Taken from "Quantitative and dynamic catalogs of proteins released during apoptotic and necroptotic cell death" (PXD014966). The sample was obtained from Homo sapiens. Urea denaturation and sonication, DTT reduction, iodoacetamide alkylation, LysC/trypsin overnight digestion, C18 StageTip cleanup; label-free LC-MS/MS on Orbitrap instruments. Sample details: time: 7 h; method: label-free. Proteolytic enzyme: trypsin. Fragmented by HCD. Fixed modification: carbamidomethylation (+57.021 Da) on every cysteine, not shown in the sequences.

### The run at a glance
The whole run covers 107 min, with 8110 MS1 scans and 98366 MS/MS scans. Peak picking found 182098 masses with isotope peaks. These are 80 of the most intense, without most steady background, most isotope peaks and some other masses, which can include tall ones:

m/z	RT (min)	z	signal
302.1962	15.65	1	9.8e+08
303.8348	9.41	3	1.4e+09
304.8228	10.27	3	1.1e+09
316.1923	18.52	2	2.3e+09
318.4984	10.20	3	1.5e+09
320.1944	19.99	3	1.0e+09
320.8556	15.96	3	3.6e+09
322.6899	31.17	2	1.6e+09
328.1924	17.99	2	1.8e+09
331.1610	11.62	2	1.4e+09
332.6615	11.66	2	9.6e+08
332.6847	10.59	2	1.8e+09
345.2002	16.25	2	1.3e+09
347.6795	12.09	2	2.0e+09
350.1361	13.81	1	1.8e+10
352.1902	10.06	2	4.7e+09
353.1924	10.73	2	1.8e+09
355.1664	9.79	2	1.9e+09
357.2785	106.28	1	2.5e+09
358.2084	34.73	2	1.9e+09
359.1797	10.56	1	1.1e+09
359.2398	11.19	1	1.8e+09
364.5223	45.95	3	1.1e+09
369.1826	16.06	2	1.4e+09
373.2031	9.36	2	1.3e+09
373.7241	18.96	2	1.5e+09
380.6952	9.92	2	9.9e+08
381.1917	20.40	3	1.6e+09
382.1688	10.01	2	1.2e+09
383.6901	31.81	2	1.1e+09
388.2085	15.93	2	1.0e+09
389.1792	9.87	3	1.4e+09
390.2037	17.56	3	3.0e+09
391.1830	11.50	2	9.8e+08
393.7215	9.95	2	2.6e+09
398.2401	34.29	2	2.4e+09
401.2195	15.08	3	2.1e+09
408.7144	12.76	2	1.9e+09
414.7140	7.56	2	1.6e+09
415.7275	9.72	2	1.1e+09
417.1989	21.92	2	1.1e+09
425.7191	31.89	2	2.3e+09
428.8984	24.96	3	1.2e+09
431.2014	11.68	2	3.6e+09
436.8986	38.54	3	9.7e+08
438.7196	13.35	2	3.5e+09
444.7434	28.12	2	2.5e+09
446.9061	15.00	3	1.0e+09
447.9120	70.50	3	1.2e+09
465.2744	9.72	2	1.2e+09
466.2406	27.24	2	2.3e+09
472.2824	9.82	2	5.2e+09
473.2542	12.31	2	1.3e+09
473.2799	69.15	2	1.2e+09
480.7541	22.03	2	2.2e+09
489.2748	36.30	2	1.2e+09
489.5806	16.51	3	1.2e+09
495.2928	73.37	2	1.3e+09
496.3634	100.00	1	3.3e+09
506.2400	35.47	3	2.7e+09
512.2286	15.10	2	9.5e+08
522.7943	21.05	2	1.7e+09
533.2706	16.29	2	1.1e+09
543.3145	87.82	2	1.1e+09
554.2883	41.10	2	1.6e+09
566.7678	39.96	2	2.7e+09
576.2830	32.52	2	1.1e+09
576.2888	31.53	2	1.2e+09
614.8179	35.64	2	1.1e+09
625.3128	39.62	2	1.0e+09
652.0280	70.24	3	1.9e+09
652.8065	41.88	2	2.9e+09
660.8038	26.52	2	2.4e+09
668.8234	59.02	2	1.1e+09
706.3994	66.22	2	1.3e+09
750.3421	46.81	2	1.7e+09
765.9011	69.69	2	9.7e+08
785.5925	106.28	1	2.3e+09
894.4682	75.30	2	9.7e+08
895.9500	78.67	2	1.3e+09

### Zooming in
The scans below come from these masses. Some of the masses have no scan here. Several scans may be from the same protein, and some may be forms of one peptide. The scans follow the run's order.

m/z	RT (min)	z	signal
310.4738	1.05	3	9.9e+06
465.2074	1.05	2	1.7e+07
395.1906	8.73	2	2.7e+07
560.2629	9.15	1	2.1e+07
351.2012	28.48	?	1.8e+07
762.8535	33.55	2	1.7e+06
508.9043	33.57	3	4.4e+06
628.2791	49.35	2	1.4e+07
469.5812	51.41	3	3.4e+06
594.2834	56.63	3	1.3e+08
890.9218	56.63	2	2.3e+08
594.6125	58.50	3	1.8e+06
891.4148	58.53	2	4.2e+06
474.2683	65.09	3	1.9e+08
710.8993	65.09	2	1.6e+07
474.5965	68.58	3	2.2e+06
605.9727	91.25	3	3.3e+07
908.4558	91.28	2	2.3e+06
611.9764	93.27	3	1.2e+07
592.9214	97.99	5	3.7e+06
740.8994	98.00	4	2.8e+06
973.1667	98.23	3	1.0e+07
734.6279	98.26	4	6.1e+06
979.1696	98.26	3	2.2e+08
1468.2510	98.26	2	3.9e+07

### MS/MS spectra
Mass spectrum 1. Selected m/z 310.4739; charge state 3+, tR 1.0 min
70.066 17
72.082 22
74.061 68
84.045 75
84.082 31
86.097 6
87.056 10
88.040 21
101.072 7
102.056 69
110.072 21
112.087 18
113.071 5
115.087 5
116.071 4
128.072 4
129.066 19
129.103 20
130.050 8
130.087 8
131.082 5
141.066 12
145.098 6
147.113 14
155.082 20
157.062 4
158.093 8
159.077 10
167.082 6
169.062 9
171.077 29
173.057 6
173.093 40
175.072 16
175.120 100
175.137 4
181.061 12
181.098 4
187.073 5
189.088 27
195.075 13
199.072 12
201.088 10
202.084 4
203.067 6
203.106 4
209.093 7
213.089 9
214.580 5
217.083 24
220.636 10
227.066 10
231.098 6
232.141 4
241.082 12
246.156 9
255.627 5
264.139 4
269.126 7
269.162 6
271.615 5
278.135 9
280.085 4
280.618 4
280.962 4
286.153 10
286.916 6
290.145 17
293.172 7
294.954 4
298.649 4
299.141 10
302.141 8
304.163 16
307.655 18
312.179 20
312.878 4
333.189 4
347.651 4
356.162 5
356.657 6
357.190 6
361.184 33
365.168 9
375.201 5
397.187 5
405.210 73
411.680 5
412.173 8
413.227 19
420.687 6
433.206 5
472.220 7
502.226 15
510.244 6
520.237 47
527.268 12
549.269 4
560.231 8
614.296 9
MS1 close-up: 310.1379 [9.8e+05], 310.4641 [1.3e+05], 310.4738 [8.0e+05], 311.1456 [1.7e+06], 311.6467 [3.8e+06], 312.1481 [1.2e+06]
Fragment matches:
74.061 T immonium
84.045 E-H2O immonium
87.056 N immonium
88.040 D immonium
102.056 E immonium
110.072 H immonium
112.087 R-NH3 immonium
158.093 y1-NH3
173.093 a2
175.120 y1
201.088 b2
255.627 y4-NH3^2
264.139 y4^2
298.649 y5-H2O^2
299.141 y5-NH3^2
307.655 y5^2
312.179 y2
356.162 y6-H2O^2
356.657 y6-NH3^2
365.168 y6^2
413.227 y3
420.687 y7-H2O^2
510.244 y4-NH3
527.268 y4
Leading candidate: AEDSNTHR
Posterior probability: 99%

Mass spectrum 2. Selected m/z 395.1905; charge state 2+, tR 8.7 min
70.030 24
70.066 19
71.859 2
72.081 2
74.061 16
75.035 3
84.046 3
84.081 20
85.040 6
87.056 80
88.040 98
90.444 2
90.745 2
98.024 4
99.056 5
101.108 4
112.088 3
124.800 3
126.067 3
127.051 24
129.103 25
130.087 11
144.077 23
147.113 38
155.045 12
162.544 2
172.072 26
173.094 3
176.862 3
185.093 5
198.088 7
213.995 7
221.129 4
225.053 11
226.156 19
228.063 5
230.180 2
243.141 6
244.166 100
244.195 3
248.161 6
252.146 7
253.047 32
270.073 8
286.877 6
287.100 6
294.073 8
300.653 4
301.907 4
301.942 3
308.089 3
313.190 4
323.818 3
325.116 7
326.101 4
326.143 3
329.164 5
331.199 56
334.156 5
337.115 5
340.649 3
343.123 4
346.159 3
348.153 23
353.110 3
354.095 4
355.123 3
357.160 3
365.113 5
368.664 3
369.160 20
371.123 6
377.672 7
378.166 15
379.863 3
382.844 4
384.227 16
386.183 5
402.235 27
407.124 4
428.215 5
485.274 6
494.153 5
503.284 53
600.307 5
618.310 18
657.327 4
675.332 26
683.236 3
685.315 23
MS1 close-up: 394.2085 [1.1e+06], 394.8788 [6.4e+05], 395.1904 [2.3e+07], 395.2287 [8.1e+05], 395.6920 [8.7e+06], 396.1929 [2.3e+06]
Fragment matches:
70.066 P immonium
74.061 T immonium
84.081 K-NH3 immonium
87.056 a1
88.040 D immonium
101.108 K immonium
129.103 y1-H2O
130.087 y1-NH3
144.077 a2
147.113 y1
155.045 b2-NH3
172.072 b2
173.094 int TA
185.093 int SP
226.156 y2-H2O
243.141 y5-H2O^2
244.166 y2
252.146 y5^2
270.073 b3-NH3
287.100 b3
300.653 y6-H2O^2
313.190 y3-H2O
329.164 y7-H2O^2
331.199 y3
371.123 b4-NH3
384.227 y4-H2O
386.183 p-H2O^2
402.235 y4
485.274 y5-H2O
503.284 y5
618.310 y6
657.327 y7-H2O
675.332 y7
Leading candidate: NGDTASPK
Posterior probability: 99%

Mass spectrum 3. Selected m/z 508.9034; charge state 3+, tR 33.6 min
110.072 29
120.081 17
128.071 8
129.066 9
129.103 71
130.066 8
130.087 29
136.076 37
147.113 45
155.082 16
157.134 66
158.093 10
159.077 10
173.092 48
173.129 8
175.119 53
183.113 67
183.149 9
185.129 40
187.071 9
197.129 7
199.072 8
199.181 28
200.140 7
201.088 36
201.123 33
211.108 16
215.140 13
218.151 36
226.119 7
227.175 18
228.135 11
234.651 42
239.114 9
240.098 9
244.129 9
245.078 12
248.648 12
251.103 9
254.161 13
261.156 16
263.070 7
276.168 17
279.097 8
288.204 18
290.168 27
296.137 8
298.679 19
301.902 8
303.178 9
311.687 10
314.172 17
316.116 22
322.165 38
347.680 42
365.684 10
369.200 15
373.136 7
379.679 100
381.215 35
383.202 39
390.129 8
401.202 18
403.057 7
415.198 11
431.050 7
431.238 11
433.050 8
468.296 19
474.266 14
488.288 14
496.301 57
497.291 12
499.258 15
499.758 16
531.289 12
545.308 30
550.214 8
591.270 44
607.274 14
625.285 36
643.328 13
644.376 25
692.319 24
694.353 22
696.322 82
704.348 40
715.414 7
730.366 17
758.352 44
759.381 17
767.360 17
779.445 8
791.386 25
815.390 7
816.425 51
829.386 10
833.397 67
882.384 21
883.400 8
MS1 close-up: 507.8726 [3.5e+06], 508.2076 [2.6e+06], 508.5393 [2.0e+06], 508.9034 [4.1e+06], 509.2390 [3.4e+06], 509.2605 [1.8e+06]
Fragment matches:
129.103 y1-H2O
130.087 y1-NH3
136.076 Y immonium
147.113 y1
200.140 y2-H2O
201.123 y2-NH3
218.151 y2
248.648 b4^2
254.161 b2
316.116 int AED
322.165 b5^2
379.679 b6^2
381.215 y3
383.202 b3
415.198 b7^2
607.274 y5-H2O
625.285 y5
643.328 b5
694.353 b6-CH4SO
696.322 y6
758.352 b6
767.360 y7
829.386 b7
882.384 y8
883.400 b8-NH3
Leading candidate: PREIM[Oxidation]DAAEDYAK
Posterior probability: 99%

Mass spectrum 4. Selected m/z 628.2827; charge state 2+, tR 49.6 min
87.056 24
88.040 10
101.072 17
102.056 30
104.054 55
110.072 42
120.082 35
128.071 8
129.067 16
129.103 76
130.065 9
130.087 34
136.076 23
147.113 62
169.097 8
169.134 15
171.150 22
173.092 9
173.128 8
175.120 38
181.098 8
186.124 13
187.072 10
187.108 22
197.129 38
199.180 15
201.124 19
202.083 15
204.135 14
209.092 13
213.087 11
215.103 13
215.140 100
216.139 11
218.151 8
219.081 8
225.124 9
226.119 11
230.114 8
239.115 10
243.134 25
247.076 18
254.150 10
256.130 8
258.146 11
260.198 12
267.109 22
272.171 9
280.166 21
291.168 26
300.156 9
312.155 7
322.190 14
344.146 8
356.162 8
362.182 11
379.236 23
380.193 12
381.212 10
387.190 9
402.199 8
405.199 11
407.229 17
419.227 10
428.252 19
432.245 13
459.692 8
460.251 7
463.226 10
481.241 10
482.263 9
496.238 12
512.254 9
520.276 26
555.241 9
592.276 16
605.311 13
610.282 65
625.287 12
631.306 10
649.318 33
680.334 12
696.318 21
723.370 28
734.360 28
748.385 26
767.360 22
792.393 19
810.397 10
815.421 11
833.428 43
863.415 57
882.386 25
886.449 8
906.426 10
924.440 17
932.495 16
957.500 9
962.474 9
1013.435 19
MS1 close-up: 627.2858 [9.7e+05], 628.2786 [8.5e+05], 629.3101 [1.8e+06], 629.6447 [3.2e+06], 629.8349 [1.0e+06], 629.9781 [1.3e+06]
Against scan 3, the neutral mass is about 269.14 Da lighter. The peaks in common include that scan's y1, y2, y3, y5, y6, y7 and y8.
Fragment matches:
88.040 D immonium
102.056 a1
104.054 M immonium
129.103 y1-H2O
130.087 y1-NH3
136.076 Y immonium
147.113 y1
201.124 y2-NH3
215.140 a2
218.151 y2
225.124 b2-H2O
243.134 b2
356.162 b3-H2O
381.212 y3
496.238 y4
555.241 y10-NH3^2
625.287 y5
696.318 y6
767.360 y7
882.386 y8
1013.435 y9
Leading candidate: EIMDAAEDYAK
Posterior probability: 90%

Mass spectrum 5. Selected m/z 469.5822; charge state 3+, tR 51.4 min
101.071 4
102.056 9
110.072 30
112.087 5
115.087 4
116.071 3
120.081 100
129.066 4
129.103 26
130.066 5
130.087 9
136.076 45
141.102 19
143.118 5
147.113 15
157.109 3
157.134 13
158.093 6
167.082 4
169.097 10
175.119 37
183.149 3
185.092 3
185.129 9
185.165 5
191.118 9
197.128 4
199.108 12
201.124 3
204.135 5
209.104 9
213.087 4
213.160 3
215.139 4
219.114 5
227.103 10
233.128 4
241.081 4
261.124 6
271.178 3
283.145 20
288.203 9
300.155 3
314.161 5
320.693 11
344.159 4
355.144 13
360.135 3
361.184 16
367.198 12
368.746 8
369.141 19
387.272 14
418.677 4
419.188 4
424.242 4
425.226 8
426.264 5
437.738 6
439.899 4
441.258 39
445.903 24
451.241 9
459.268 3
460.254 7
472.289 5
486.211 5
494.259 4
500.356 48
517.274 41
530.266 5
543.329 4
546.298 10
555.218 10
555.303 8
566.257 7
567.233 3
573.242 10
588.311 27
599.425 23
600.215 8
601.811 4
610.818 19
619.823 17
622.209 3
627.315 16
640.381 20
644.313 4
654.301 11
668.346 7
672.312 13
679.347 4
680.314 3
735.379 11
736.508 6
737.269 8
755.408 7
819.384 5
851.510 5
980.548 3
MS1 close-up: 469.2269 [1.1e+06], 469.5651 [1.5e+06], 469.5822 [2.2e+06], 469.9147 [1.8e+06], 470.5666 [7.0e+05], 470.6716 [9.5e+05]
Fragment matches:
102.056 E immonium
110.072 H immonium
112.087 R-NH3 immonium
141.102 a2
157.109 y1-H2O
158.093 y1-NH3
169.097 b2
175.119 y1
271.178 y2-NH3
288.203 y2
368.746 y6^2
387.272 y3
445.903 y11^3
500.356 y4
546.298 y9-H2O^2
555.303 y9^2
599.425 y5
600.215 int PEEED
610.818 y10-H2O^2
619.823 y10^2
668.346 y11^2
737.269 int PEEEDH
851.510 y7
980.548 y8
Leading candidate: APEEEDHVLVLR
Posterior probability: 99%

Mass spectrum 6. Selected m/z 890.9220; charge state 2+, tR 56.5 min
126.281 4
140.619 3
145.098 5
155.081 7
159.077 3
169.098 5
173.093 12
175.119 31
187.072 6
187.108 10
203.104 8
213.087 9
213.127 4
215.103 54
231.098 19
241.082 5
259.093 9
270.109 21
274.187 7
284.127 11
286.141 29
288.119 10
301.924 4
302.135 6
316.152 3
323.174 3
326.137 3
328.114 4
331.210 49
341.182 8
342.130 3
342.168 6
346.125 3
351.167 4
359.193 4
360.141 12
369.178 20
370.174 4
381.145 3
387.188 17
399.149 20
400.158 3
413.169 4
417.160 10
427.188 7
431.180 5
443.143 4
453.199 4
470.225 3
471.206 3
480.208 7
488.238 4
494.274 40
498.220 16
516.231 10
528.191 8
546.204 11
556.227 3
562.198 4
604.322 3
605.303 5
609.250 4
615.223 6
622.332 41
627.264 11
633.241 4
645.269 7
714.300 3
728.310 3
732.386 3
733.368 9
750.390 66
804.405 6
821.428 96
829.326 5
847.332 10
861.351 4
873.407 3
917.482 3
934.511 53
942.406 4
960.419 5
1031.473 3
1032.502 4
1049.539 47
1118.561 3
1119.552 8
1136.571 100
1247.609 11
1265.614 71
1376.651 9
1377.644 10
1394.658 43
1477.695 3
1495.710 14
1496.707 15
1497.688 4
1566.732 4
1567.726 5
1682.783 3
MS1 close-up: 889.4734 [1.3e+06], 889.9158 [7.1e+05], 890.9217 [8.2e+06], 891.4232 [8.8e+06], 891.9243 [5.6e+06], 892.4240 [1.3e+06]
Fragment matches:
145.098 int AT-CO
155.081 int AT-H2O
159.077 int DA-CO
173.093 int AT
175.119 y1
187.072 int DA
187.108 a2
203.104 int TE-CO
213.087 int TE-H2O
215.103 b2
231.098 int TE
241.082 int EE-H2O
259.093 int EE
270.109 int DAT-H2O
274.187 y2
284.127 int ATE-H2O
286.141 b3
288.119 int DAT
302.135 int ATE
316.152 int SDL
328.114 int EES-H2O
331.210 y3
342.130 int TEE-H2O
346.125 int EES
359.193 a4
360.141 int TEE
369.178 b4-H2O
387.188 b4
417.160 int DATE
431.180 int ATEE
488.238 a5
494.274 y4
498.220 b5-H2O
516.231 b5
605.303 y5-NH3
622.332 y5
627.264 b6-H2O
645.269 b6
714.300 b7-H2O
733.368 y6-NH3
750.390 y6
804.405 y7-NH3
821.428 y7
829.326 b8-H2O
847.332 b8
917.482 y8-NH3
934.511 y8
942.406 b9-H2O
960.419 b9
1049.539 y9
1118.561 y10-H2O
1119.552 y10-NH3
1136.571 y10
1247.609 y11-H2O
1265.614 y11
1376.651 y12-H2O
1377.644 y12-H2O 13C
1394.658 y12
1477.695 y13-H2O
1495.710 y13
1496.707 y13 13C
1566.732 y14
1567.726 y14 13C
Leading candidate: VDATEESDLAQQYGVR
Posterior probability: 99%

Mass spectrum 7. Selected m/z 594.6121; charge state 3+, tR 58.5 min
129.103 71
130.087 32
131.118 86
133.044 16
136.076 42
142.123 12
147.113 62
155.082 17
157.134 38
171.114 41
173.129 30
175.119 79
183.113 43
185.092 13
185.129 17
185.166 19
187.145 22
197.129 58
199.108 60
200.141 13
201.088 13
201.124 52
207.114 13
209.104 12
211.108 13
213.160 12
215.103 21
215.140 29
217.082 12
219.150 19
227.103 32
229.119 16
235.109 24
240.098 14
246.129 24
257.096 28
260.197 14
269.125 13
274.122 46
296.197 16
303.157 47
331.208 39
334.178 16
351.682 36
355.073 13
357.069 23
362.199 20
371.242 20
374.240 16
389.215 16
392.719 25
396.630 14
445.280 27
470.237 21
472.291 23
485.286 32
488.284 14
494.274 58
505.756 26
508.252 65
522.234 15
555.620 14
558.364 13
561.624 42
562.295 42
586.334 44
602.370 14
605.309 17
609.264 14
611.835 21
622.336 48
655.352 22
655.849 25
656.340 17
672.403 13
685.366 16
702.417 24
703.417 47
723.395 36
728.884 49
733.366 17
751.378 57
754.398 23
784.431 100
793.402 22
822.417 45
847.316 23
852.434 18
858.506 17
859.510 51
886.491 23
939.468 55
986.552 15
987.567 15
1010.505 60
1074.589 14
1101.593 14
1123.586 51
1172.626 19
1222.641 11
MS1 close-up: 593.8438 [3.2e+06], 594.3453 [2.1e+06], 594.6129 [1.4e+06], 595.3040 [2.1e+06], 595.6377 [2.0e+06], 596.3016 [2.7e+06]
Compared with scan 6, this peptide measures about 0.99 Da heavier. The peaks in common include scan 6's b2, y1, y3, y4 and y5. Moved by the same mass: that scan's y6 to 751.378, y7 to 822.417.
Fragment matches:
136.076 Y immonium
175.119 y1
215.103 b2
303.157 y5-NH3^2
331.208 y3
494.274 y4
605.309 y5-NH3
622.336 y5
751.378 y6
822.417 y7
Leading candidate: VDATEESDLAQ[Deamidated]QYGVR
Posterior probability: 98%

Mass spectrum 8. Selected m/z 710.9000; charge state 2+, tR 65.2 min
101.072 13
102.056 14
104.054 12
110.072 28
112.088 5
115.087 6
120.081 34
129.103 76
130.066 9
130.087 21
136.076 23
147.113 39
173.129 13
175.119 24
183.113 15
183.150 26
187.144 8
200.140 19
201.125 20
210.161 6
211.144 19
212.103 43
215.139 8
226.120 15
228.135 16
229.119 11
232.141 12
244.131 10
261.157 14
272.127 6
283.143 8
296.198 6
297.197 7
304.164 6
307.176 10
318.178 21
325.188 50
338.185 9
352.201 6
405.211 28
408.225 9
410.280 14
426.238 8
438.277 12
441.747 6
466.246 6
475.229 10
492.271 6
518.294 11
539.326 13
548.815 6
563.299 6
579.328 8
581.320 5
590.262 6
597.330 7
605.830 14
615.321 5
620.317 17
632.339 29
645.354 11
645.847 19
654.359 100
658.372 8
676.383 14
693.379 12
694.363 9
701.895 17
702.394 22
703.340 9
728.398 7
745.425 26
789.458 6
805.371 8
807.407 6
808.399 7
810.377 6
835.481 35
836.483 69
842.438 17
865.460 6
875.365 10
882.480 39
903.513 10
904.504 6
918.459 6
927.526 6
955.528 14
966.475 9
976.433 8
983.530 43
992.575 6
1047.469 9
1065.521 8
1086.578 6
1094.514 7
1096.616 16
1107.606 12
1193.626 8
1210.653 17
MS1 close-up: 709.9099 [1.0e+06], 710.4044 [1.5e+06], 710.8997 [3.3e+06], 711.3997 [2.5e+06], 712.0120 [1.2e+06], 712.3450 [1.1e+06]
Fragment matches:
110.072 H immonium
129.103 y1-H2O
130.087 y1-NH3
147.113 y1
173.129 int LS-CO
183.113 int LS-H2O
183.150 a2
187.144 int LT-CO
200.140 int NL-CO
201.125 int LS
211.144 b2
212.103 int PN
215.139 int LT
228.135 int NL
244.131 y2-NH3
261.157 y2
297.197 a3
307.176 b3-H2O
318.178 y3
325.188 b3
352.201 int LTH
405.211 y4
410.280 a4
426.238 int PNLT
438.277 b4
441.747 y8^2
492.271 y9^2
518.294 y5
539.326 b5
548.815 y10^2
563.299 int PNLTH
605.830 y11^2
615.321 y6-NH3
632.339 y6
645.354 y12-H2O^2
645.847 y12-NH3^2
654.359 y12^2
658.372 b6-H2O
676.383 b6
701.895 p-H2O^2
702.394 p-NH3^2
728.398 y7-NH3
745.425 y7
789.458 b7
865.460 y8-NH3
882.480 y8
903.513 b8
983.530 y9
1096.616 y10
1193.626 y11-NH3
1210.653 y11
Leading candidate: LPNLTHLNLSGNK
Posterior probability: 99%
Probably mixed in: VREITENLMATGDLDQDGR, 3+, precursor 711.68. Ions: y1 175.119, y2 232.141, y4 475.229, y6 703.340, b7 842.438, b8 955.528, y9 976.433, y10 1047.469

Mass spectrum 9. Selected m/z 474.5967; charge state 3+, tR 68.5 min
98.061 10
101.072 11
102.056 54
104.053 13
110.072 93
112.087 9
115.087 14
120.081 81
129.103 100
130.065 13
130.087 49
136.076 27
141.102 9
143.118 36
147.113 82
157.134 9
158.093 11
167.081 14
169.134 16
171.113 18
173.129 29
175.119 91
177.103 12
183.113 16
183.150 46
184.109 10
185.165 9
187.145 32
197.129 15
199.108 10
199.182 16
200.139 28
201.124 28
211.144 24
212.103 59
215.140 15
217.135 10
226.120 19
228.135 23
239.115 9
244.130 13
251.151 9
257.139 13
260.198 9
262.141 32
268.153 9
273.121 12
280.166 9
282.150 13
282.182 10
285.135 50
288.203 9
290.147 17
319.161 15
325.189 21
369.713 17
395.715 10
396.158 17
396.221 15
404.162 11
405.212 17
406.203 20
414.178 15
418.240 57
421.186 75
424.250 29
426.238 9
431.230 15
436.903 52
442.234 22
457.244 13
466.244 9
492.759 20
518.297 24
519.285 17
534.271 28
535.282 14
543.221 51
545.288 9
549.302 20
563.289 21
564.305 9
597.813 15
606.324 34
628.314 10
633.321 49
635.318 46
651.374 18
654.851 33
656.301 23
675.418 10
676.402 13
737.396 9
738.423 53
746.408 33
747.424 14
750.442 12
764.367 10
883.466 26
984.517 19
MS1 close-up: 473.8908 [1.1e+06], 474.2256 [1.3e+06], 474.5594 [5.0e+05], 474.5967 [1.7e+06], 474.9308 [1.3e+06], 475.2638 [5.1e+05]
Compared with scan 8, the neutral mass is about 0.98 Da heavier. The peaks in common include scan 8's b2, b3 and y1. Shifted by that mass: that scan's y2 to 262.141, y3 to 319.161, y5 to 519.285, y6 to 633.321, y7 to 746.408.
Fragment matches:
110.072 H immonium
129.103 y1-H2O
130.087 y1-NH3
147.113 y1
183.150 a2
211.144 b2
244.130 y2-H2O
262.141 y2
319.161 y3
325.189 b3
426.238 int PNLT
436.903 y12^3
442.234 y8^2
466.244 int NLTH
492.759 y9^2
519.285 y5
549.302 y10^2
597.813 y11-NH3^2
606.324 y11^2
633.321 y6
654.851 y12^2
746.408 y7
883.466 y8
984.517 y9
Leading candidate: LPNLTHLNLSGN[Deamidated]K
Posterior probability: 90%
Next best: LPNLTHLN[Deamidated]LSGNK (prob. 5%)
These differ only in where the modification sits.

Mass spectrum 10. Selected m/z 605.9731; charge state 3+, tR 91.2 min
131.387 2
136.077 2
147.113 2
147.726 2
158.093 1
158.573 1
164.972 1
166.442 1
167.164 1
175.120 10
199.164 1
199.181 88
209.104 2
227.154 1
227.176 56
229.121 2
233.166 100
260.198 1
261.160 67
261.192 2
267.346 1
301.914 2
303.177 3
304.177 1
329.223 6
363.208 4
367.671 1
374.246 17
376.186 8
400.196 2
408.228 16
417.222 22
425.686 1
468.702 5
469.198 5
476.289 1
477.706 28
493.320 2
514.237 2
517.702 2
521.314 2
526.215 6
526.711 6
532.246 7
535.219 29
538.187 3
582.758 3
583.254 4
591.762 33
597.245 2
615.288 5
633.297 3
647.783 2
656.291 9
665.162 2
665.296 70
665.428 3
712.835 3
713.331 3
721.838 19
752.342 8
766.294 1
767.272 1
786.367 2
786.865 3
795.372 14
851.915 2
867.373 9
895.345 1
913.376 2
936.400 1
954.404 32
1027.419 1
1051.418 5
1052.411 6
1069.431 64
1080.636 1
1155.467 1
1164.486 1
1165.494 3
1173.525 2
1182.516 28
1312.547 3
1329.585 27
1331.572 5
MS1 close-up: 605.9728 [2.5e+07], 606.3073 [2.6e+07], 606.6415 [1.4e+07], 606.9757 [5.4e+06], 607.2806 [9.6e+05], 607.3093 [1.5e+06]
Fragment matches:
158.093 y1-NH3
175.120 y1
199.181 a2
227.176 b2
233.166 int LF-CO
261.160 int LF
303.177 y2
374.246 b3
376.186 int FID
400.196 y3-NH3
408.228 int FIF
417.222 y3
468.702 y8-H2O^2
469.198 y8-NH3^2
477.706 y8^2
514.237 y4-H2O
521.314 int LFIF
526.215 y9-H2O^2
526.711 y9-NH3^2
532.246 y4
535.219 y9^2
582.758 y10-H2O^2
583.254 y10-NH3^2
591.762 y10^2
615.288 y5-H2O
633.297 y5
656.291 y11-H2O^2
665.296 y11^2
712.835 y12-H2O^2
713.331 y12-NH3^2
721.838 y12^2
752.342 y6-H2O
786.367 y13-H2O^2
786.865 y13-NH3^2
795.372 y13^2
851.915 y14^2
867.373 y7
936.400 y8-H2O
954.404 y8
1051.418 y9-H2O
1052.411 y9-NH3
1069.431 y9
1165.494 y10-NH3
1182.516 y10
1312.547 y11-NH3
1329.585 y11
Leading candidate: ILFIFIDSD[Dehydrated]HTDNQR
Posterior probability: 35%
Next best: ILFIFIDSDHT[Dehydrated]DNQR (prob. 35%); ILFIFIDSDHTD[Dehydrated]NQR (prob. 20%)
These differ only in where the modification sits.

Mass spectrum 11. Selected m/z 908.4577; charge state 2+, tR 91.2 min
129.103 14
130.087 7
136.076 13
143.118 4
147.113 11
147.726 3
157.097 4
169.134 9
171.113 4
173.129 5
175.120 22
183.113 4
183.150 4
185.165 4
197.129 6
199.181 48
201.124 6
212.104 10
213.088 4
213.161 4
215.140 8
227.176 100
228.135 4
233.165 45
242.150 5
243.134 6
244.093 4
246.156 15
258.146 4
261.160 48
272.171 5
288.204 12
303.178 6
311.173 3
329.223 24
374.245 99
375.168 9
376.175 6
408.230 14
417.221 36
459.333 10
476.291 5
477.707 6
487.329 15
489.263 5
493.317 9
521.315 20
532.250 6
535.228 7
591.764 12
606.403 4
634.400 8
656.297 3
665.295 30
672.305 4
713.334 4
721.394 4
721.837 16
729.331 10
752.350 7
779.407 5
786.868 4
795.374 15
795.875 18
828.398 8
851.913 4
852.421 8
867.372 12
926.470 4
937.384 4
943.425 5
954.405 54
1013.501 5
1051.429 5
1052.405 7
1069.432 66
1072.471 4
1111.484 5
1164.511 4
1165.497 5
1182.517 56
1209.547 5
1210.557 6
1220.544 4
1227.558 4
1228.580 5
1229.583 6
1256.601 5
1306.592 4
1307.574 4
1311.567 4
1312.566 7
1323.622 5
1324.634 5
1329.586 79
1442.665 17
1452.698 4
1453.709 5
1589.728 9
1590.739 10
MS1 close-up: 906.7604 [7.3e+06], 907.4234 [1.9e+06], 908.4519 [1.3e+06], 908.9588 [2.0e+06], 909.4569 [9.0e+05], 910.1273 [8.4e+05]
Fragment matches:
175.120 y1
199.181 a2
227.176 b2
233.165 int LF-CO
261.160 int LF
303.178 y2
374.245 b3
408.230 int FIF
417.221 y3
459.333 a4
477.707 y8^2
487.329 b4
521.315 int LFIF
532.250 y4
591.764 y10^2
606.403 a5
634.400 b5
656.297 y11-H2O^2
665.295 y11^2
721.837 y12^2
752.350 y6
795.374 y13^2
795.875 y13^2 13C
851.913 y14^2
852.421 y14^2 13C
867.372 y7
937.384 y8-NH3
954.405 y8
1051.429 y9-H2O
1052.405 y9-NH3
1069.432 y9
1164.511 y10-H2O
1165.497 y10-NH3
1182.517 y10
1311.567 y11-H2O
1312.566 y11-NH3
1329.586 y11
1442.665 y12
1589.728 y13
1590.739 y13 13C
Leading candidate: ILFIFIDSDHT[Dehydrated]DNQR
Posterior probability: 55%
Next best: ILFIFIDSD[Dehydrated]HTDNQR (prob. 25%); ILFIFIDSDHTD[Dehydrated]NQR (prob. 10%)
These differ only in where the modification sits.

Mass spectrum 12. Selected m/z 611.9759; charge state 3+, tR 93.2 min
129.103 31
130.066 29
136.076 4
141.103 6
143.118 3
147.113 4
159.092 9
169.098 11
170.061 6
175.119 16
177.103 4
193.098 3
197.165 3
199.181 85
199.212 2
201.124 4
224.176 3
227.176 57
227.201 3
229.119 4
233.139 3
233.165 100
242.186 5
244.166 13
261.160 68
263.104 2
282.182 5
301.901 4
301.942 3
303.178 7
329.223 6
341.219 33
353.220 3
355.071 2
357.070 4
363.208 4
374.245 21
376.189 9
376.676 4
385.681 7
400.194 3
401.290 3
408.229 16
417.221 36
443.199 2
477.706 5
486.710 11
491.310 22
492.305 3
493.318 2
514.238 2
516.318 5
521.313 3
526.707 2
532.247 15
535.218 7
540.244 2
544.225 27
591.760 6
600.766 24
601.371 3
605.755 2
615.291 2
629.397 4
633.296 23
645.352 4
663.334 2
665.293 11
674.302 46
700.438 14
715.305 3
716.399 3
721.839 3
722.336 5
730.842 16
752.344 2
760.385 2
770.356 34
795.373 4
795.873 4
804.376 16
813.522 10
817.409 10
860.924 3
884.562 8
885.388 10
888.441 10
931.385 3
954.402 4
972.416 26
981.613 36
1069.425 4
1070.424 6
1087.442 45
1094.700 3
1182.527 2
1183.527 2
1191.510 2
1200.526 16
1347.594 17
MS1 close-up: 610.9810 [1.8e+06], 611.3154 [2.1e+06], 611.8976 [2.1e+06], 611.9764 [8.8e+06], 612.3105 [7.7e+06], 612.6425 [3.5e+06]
Fragment matches:
175.119 y1
199.181 a2
201.124 int ID-CO
227.176 b2
229.119 int ID
233.165 int LF-CO
261.160 int LF
303.178 y2
374.245 b3
376.189 int FID
376.676 y6-H2O^2
385.681 y6^2
400.194 y3-NH3
408.229 int FIF
417.221 y3
443.199 y7^2
477.706 y8-H2O^2
486.710 y8^2
514.238 y4-H2O
521.313 int LFIF
532.247 y4
535.218 y9-H2O^2
544.225 y9^2
591.760 y10-H2O^2
600.766 y10^2
615.291 y5-H2O
633.296 y5
665.293 y11-H2O^2
674.302 y11^2
721.839 y12-H2O^2
722.336 y12-NH3^2
730.842 y12^2
752.344 y6-H2O
770.356 y6
795.373 y13-H2O^2
795.873 y13-H2O^2 13C
804.376 y13^2
860.924 y14^2
885.388 y7
954.402 y8-H2O
972.416 y8
1069.425 y9-H2O
1070.424 y9-NH3
1087.442 y9
1200.526 y10
1347.594 y11
Leading candidate: ILFIFIDSDHTDNQR
Posterior probability: 99%
Probably mixed in: KLPAIALDLLR, 2+, precursor 611.90. Ions: b2 242.186, y3 401.290, y4 516.318, y5 629.397, y6 700.438, y7 813.522, y8 884.562, y9 981.613, y10 1094.700

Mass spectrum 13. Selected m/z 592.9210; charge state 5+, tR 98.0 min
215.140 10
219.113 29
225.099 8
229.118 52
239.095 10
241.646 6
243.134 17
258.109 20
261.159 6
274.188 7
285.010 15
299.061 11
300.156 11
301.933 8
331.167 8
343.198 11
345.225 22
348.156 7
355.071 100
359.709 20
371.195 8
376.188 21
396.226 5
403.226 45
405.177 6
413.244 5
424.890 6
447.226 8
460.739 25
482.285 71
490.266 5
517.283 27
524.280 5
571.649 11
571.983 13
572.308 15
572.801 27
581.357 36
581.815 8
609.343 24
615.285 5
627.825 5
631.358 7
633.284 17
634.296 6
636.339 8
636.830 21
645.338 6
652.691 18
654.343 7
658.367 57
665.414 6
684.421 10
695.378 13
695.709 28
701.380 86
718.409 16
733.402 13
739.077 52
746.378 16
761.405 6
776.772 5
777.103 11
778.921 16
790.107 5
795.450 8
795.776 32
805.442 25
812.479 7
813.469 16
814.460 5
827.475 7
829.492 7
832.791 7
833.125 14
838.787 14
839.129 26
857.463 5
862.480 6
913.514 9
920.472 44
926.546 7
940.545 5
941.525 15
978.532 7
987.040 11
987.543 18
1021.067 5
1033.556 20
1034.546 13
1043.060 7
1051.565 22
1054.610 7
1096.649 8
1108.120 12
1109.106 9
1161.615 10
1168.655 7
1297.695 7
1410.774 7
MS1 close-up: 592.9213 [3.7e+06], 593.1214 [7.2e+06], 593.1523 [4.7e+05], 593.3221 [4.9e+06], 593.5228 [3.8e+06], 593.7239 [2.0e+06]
Fragment matches:
215.140 int LE-CO
219.113 int FA
225.099 int SH
229.118 b2
241.646 y4^2
243.134 int LE
258.109 int AEG
261.159 int LF
274.188 y2
300.156 int EGL
345.225 y3
348.156 int FAE
359.709 y6^2
371.195 int AEGL
376.188 b3
396.226 int PAVQ
403.226 y7^2
405.177 int FAEG
413.244 int EGLL
447.226 b4
460.739 y8^2
482.285 y4
517.283 y9^2
524.280 int PAVQQ
571.649 y15^3
571.983 y15^3 13C
572.308 y10-H2O^2
572.801 y10-NH3^2
581.357 y5
609.343 y16^3
615.285 b6-H2O
633.284 b6
636.339 y11-H2O^2
636.830 y11-NH3^2
645.338 y11^2
658.367 y17^3
701.380 y18^3
718.409 y6
739.077 y19^3
746.378 b7
776.772 y20^3
777.103 y20^3 13C
778.921 y14^2
795.776 y21^3
805.442 y7
838.787 y22^3
862.480 y23^3
913.514 y16^2
920.472 y8
978.532 y17-NH3^2
987.040 y17^2
987.543 y17^2 13C
1021.067 b18^2
1033.556 y9
1043.060 y18-NH3^2
1051.565 y18^2
1108.120 y19^2
1161.615 y10
Leading candidate: DLFAEGLLEFLRPAVQQLDSHVHAVR
Posterior probability: 99%

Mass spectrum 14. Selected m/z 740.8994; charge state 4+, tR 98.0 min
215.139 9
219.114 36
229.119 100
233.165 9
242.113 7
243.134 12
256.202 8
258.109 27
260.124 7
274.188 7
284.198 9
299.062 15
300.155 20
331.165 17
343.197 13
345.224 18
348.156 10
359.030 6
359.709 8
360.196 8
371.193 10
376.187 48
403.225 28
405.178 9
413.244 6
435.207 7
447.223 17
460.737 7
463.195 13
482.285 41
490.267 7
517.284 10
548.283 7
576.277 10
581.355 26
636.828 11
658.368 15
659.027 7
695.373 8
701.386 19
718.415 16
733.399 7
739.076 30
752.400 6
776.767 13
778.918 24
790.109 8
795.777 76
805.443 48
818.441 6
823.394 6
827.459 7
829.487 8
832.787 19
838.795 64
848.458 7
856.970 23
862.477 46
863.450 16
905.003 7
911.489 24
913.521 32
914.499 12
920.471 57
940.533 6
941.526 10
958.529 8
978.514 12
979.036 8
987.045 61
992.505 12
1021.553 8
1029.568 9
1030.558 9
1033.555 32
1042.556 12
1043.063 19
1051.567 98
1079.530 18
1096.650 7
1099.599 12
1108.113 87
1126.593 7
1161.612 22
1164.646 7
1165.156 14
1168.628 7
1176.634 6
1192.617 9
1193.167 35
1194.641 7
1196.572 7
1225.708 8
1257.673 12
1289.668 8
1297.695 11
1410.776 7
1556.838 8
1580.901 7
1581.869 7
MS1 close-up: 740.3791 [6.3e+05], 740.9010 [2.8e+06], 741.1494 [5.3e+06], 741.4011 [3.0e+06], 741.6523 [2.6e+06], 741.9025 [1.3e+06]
The same neutral mass as scan 13, in a different charge state and at about the same time. Shared peaks include scan 13's y18^2, y18^3, y19^2, y19^3, y20^3, y21^3, y22^3 and y23^3.
Fragment matches:
215.139 int LE-CO
219.114 int FA
229.119 b2
243.134 int LE
258.109 int AEG
274.188 y2
284.198 int GLL
300.155 int EGL
345.224 y3
348.156 int FAE
359.709 y6^2
371.193 int AEGL
376.187 b3
403.225 y7^2
405.178 int FAEG
447.223 b4
460.737 y8^2
482.285 y4
517.284 y9^2
576.277 b5
581.355 y5
636.828 y11-NH3^2
658.368 y17^3
701.386 y18^3
718.415 y6
739.076 y19^3
776.767 y20^3
778.918 y14^2
795.777 y21^3
805.443 y7
827.459 b15-H2O^2
838.795 y22^3
848.458 y15-NH3^2
856.970 y15^2
862.477 y23^3
905.003 y16-NH3^2
911.489 y24^3
913.521 y16^2
920.471 y8
987.045 y17^2
1033.555 y9
1042.556 y18-H2O^2
1043.063 y18-NH3^2
1051.567 y18^2
1099.599 y19-NH3^2
1108.113 y19^2
1161.612 y10
1164.646 y20^2
1165.156 y20^2 13C
1193.167 y21^2
1257.673 y22^2
1289.668 y11
1556.838 y14
Leading candidate: DLFAEGLLEFLRPAVQQLDSHVHAVR
Posterior probability: 99%

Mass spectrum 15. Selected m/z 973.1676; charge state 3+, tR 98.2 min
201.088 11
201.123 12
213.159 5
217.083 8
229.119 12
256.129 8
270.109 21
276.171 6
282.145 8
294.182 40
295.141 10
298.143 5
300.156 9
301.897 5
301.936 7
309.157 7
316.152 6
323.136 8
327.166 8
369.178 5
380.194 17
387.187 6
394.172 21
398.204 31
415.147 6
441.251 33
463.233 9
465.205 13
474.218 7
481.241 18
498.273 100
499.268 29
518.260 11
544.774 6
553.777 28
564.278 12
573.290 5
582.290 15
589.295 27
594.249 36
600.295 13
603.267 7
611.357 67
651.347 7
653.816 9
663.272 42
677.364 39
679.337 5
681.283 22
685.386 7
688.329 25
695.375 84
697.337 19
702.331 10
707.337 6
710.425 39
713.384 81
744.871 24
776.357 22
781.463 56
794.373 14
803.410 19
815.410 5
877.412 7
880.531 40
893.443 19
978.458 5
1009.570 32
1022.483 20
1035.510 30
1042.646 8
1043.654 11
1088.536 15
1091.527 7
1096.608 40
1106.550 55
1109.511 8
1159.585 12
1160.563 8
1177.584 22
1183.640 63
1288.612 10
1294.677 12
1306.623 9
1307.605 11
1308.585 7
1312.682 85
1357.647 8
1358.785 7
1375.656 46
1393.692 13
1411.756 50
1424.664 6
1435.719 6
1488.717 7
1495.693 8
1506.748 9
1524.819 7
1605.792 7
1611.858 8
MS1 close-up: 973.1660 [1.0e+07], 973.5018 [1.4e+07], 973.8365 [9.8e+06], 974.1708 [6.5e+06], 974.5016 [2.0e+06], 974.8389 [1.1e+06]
Fragment matches: no assignments
Leading candidate: no reliable match

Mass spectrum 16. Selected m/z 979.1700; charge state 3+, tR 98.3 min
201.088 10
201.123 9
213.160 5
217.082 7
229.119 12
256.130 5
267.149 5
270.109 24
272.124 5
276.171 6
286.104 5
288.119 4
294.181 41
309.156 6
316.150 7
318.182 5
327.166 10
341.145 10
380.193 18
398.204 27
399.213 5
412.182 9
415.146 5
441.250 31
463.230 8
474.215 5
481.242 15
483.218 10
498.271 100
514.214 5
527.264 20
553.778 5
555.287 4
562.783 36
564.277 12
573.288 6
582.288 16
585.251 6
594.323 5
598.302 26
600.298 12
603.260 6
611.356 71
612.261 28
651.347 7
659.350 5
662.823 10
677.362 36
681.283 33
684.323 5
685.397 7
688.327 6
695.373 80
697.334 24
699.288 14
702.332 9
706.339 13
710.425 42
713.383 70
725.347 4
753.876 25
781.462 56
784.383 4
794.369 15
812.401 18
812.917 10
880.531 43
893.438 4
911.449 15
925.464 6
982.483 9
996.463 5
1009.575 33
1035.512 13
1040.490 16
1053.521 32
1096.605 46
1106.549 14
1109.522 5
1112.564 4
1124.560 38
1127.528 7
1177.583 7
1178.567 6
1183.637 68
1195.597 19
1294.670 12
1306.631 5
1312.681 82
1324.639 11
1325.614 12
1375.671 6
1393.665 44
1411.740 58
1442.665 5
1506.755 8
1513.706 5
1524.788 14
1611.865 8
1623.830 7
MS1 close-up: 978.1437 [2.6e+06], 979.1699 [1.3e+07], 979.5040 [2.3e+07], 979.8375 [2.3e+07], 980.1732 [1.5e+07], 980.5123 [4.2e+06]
Fragment matches:
201.088 int AE
201.123 int SL
213.160 int LV
217.082 int ES
229.119 int VE
256.130 b3
270.109 int PDG
272.124 int AAE
276.171 y2-H2O
288.119 int AES
294.181 y2
309.156 b4-H2O
316.150 int VES
318.182 int IGF
327.166 b4
341.145 int PDGA
380.193 b5-H2O
398.204 b5
412.182 int PDGAA
441.250 y3
481.242 b6-H2O
483.218 int PDGAAA
498.271 y4
582.288 b7-H2O
600.298 b7
611.356 y5
695.373 b8-H2O
710.425 y6
713.383 b8
781.462 y7
880.531 y8
925.464 b10
982.483 b11
1009.575 y9
1035.512 b12-H2O
1053.521 b12
1096.605 y10
1106.549 b13-H2O
1124.560 b13
1177.583 b14-H2O
1183.637 y11
1195.597 b14
1294.670 y12-H2O
1306.631 b15-H2O
1312.681 y12
1324.639 b15
1393.665 b16-H2O
1411.740 y13
1506.755 b17-H2O
1611.865 y15
1623.830 b18
Leading candidate: TGPAATTLPDGAAAESLVESSEVAVIGFFK
Posterior probability: 99%

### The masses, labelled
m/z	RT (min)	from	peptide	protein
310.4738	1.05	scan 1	AEDSNTHR	DARS1
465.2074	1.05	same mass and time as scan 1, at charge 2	AEDSNTHR	DARS1
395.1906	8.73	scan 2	NGDTASPK	P4HB
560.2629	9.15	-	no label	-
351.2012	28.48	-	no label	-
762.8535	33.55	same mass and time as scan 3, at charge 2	PREIM[Oxidation]DAAEDYAK	DARS1
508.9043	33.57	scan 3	PREIM[Oxidation]DAAEDYAK	DARS1
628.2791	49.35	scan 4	EIMDAAEDYAK	DARS1
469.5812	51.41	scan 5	APEEEDHVLVLR	P4HB
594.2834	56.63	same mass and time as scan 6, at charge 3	VDATEESDLAQQYGVR	P4HB
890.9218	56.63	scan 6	VDATEESDLAQQYGVR	P4HB
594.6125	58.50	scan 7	VDATEESDLAQ[Deamidated]QYGVR	P4HB
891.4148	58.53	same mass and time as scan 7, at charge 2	VDATEESDLAQ[Deamidated]QYGVR	P4HB
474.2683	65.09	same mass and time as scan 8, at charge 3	LPNLTHLNLSGNK	ANP32B
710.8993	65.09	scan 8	LPNLTHLNLSGNK	ANP32B
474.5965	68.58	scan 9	LPNLTHLNLSGN[Deamidated]K (site uncertain)	ANP32B
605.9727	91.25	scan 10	ILFIFIDSD[Dehydrated]HTDNQR (site uncertain)	P4HB
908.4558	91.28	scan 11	ILFIFIDSDHT[Dehydrated]DNQR (site uncertain)	P4HB
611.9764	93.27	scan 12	ILFIFIDSDHTDNQR	P4HB
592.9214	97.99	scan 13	DLFAEGLLEFLRPAVQQLDSHVHAVR	SNAPIN
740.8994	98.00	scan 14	DLFAEGLLEFLRPAVQQLDSHVHAVR	SNAPIN
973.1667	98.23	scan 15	no label	-
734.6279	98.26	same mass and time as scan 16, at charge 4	TGPAATTLPDGAAAESLVESSEVAVIGFFK	P4HB
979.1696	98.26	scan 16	TGPAATTLPDGAAAESLVESSEVAVIGFFK	P4HB
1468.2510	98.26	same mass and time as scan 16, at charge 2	TGPAATTLPDGAAAESLVESSEVAVIGFFK	P4HB

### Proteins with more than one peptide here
- Scans 1, 3 and 4: 3 peptides of Aspartate--tRNA ligase, cytoplasmic (DARS1, P14868). These scans cover residues 14-26 and 274-281 of its 501 residues.
- Scans 2, 5, 6, 7, 10, 11, 12 and 16: 5 peptides of Protein disulfide-isomerase (P4HB, P07237). These scans cover residues 19-30, 82-97, 107-114, 133-162 and 286-300 of its 508 residues.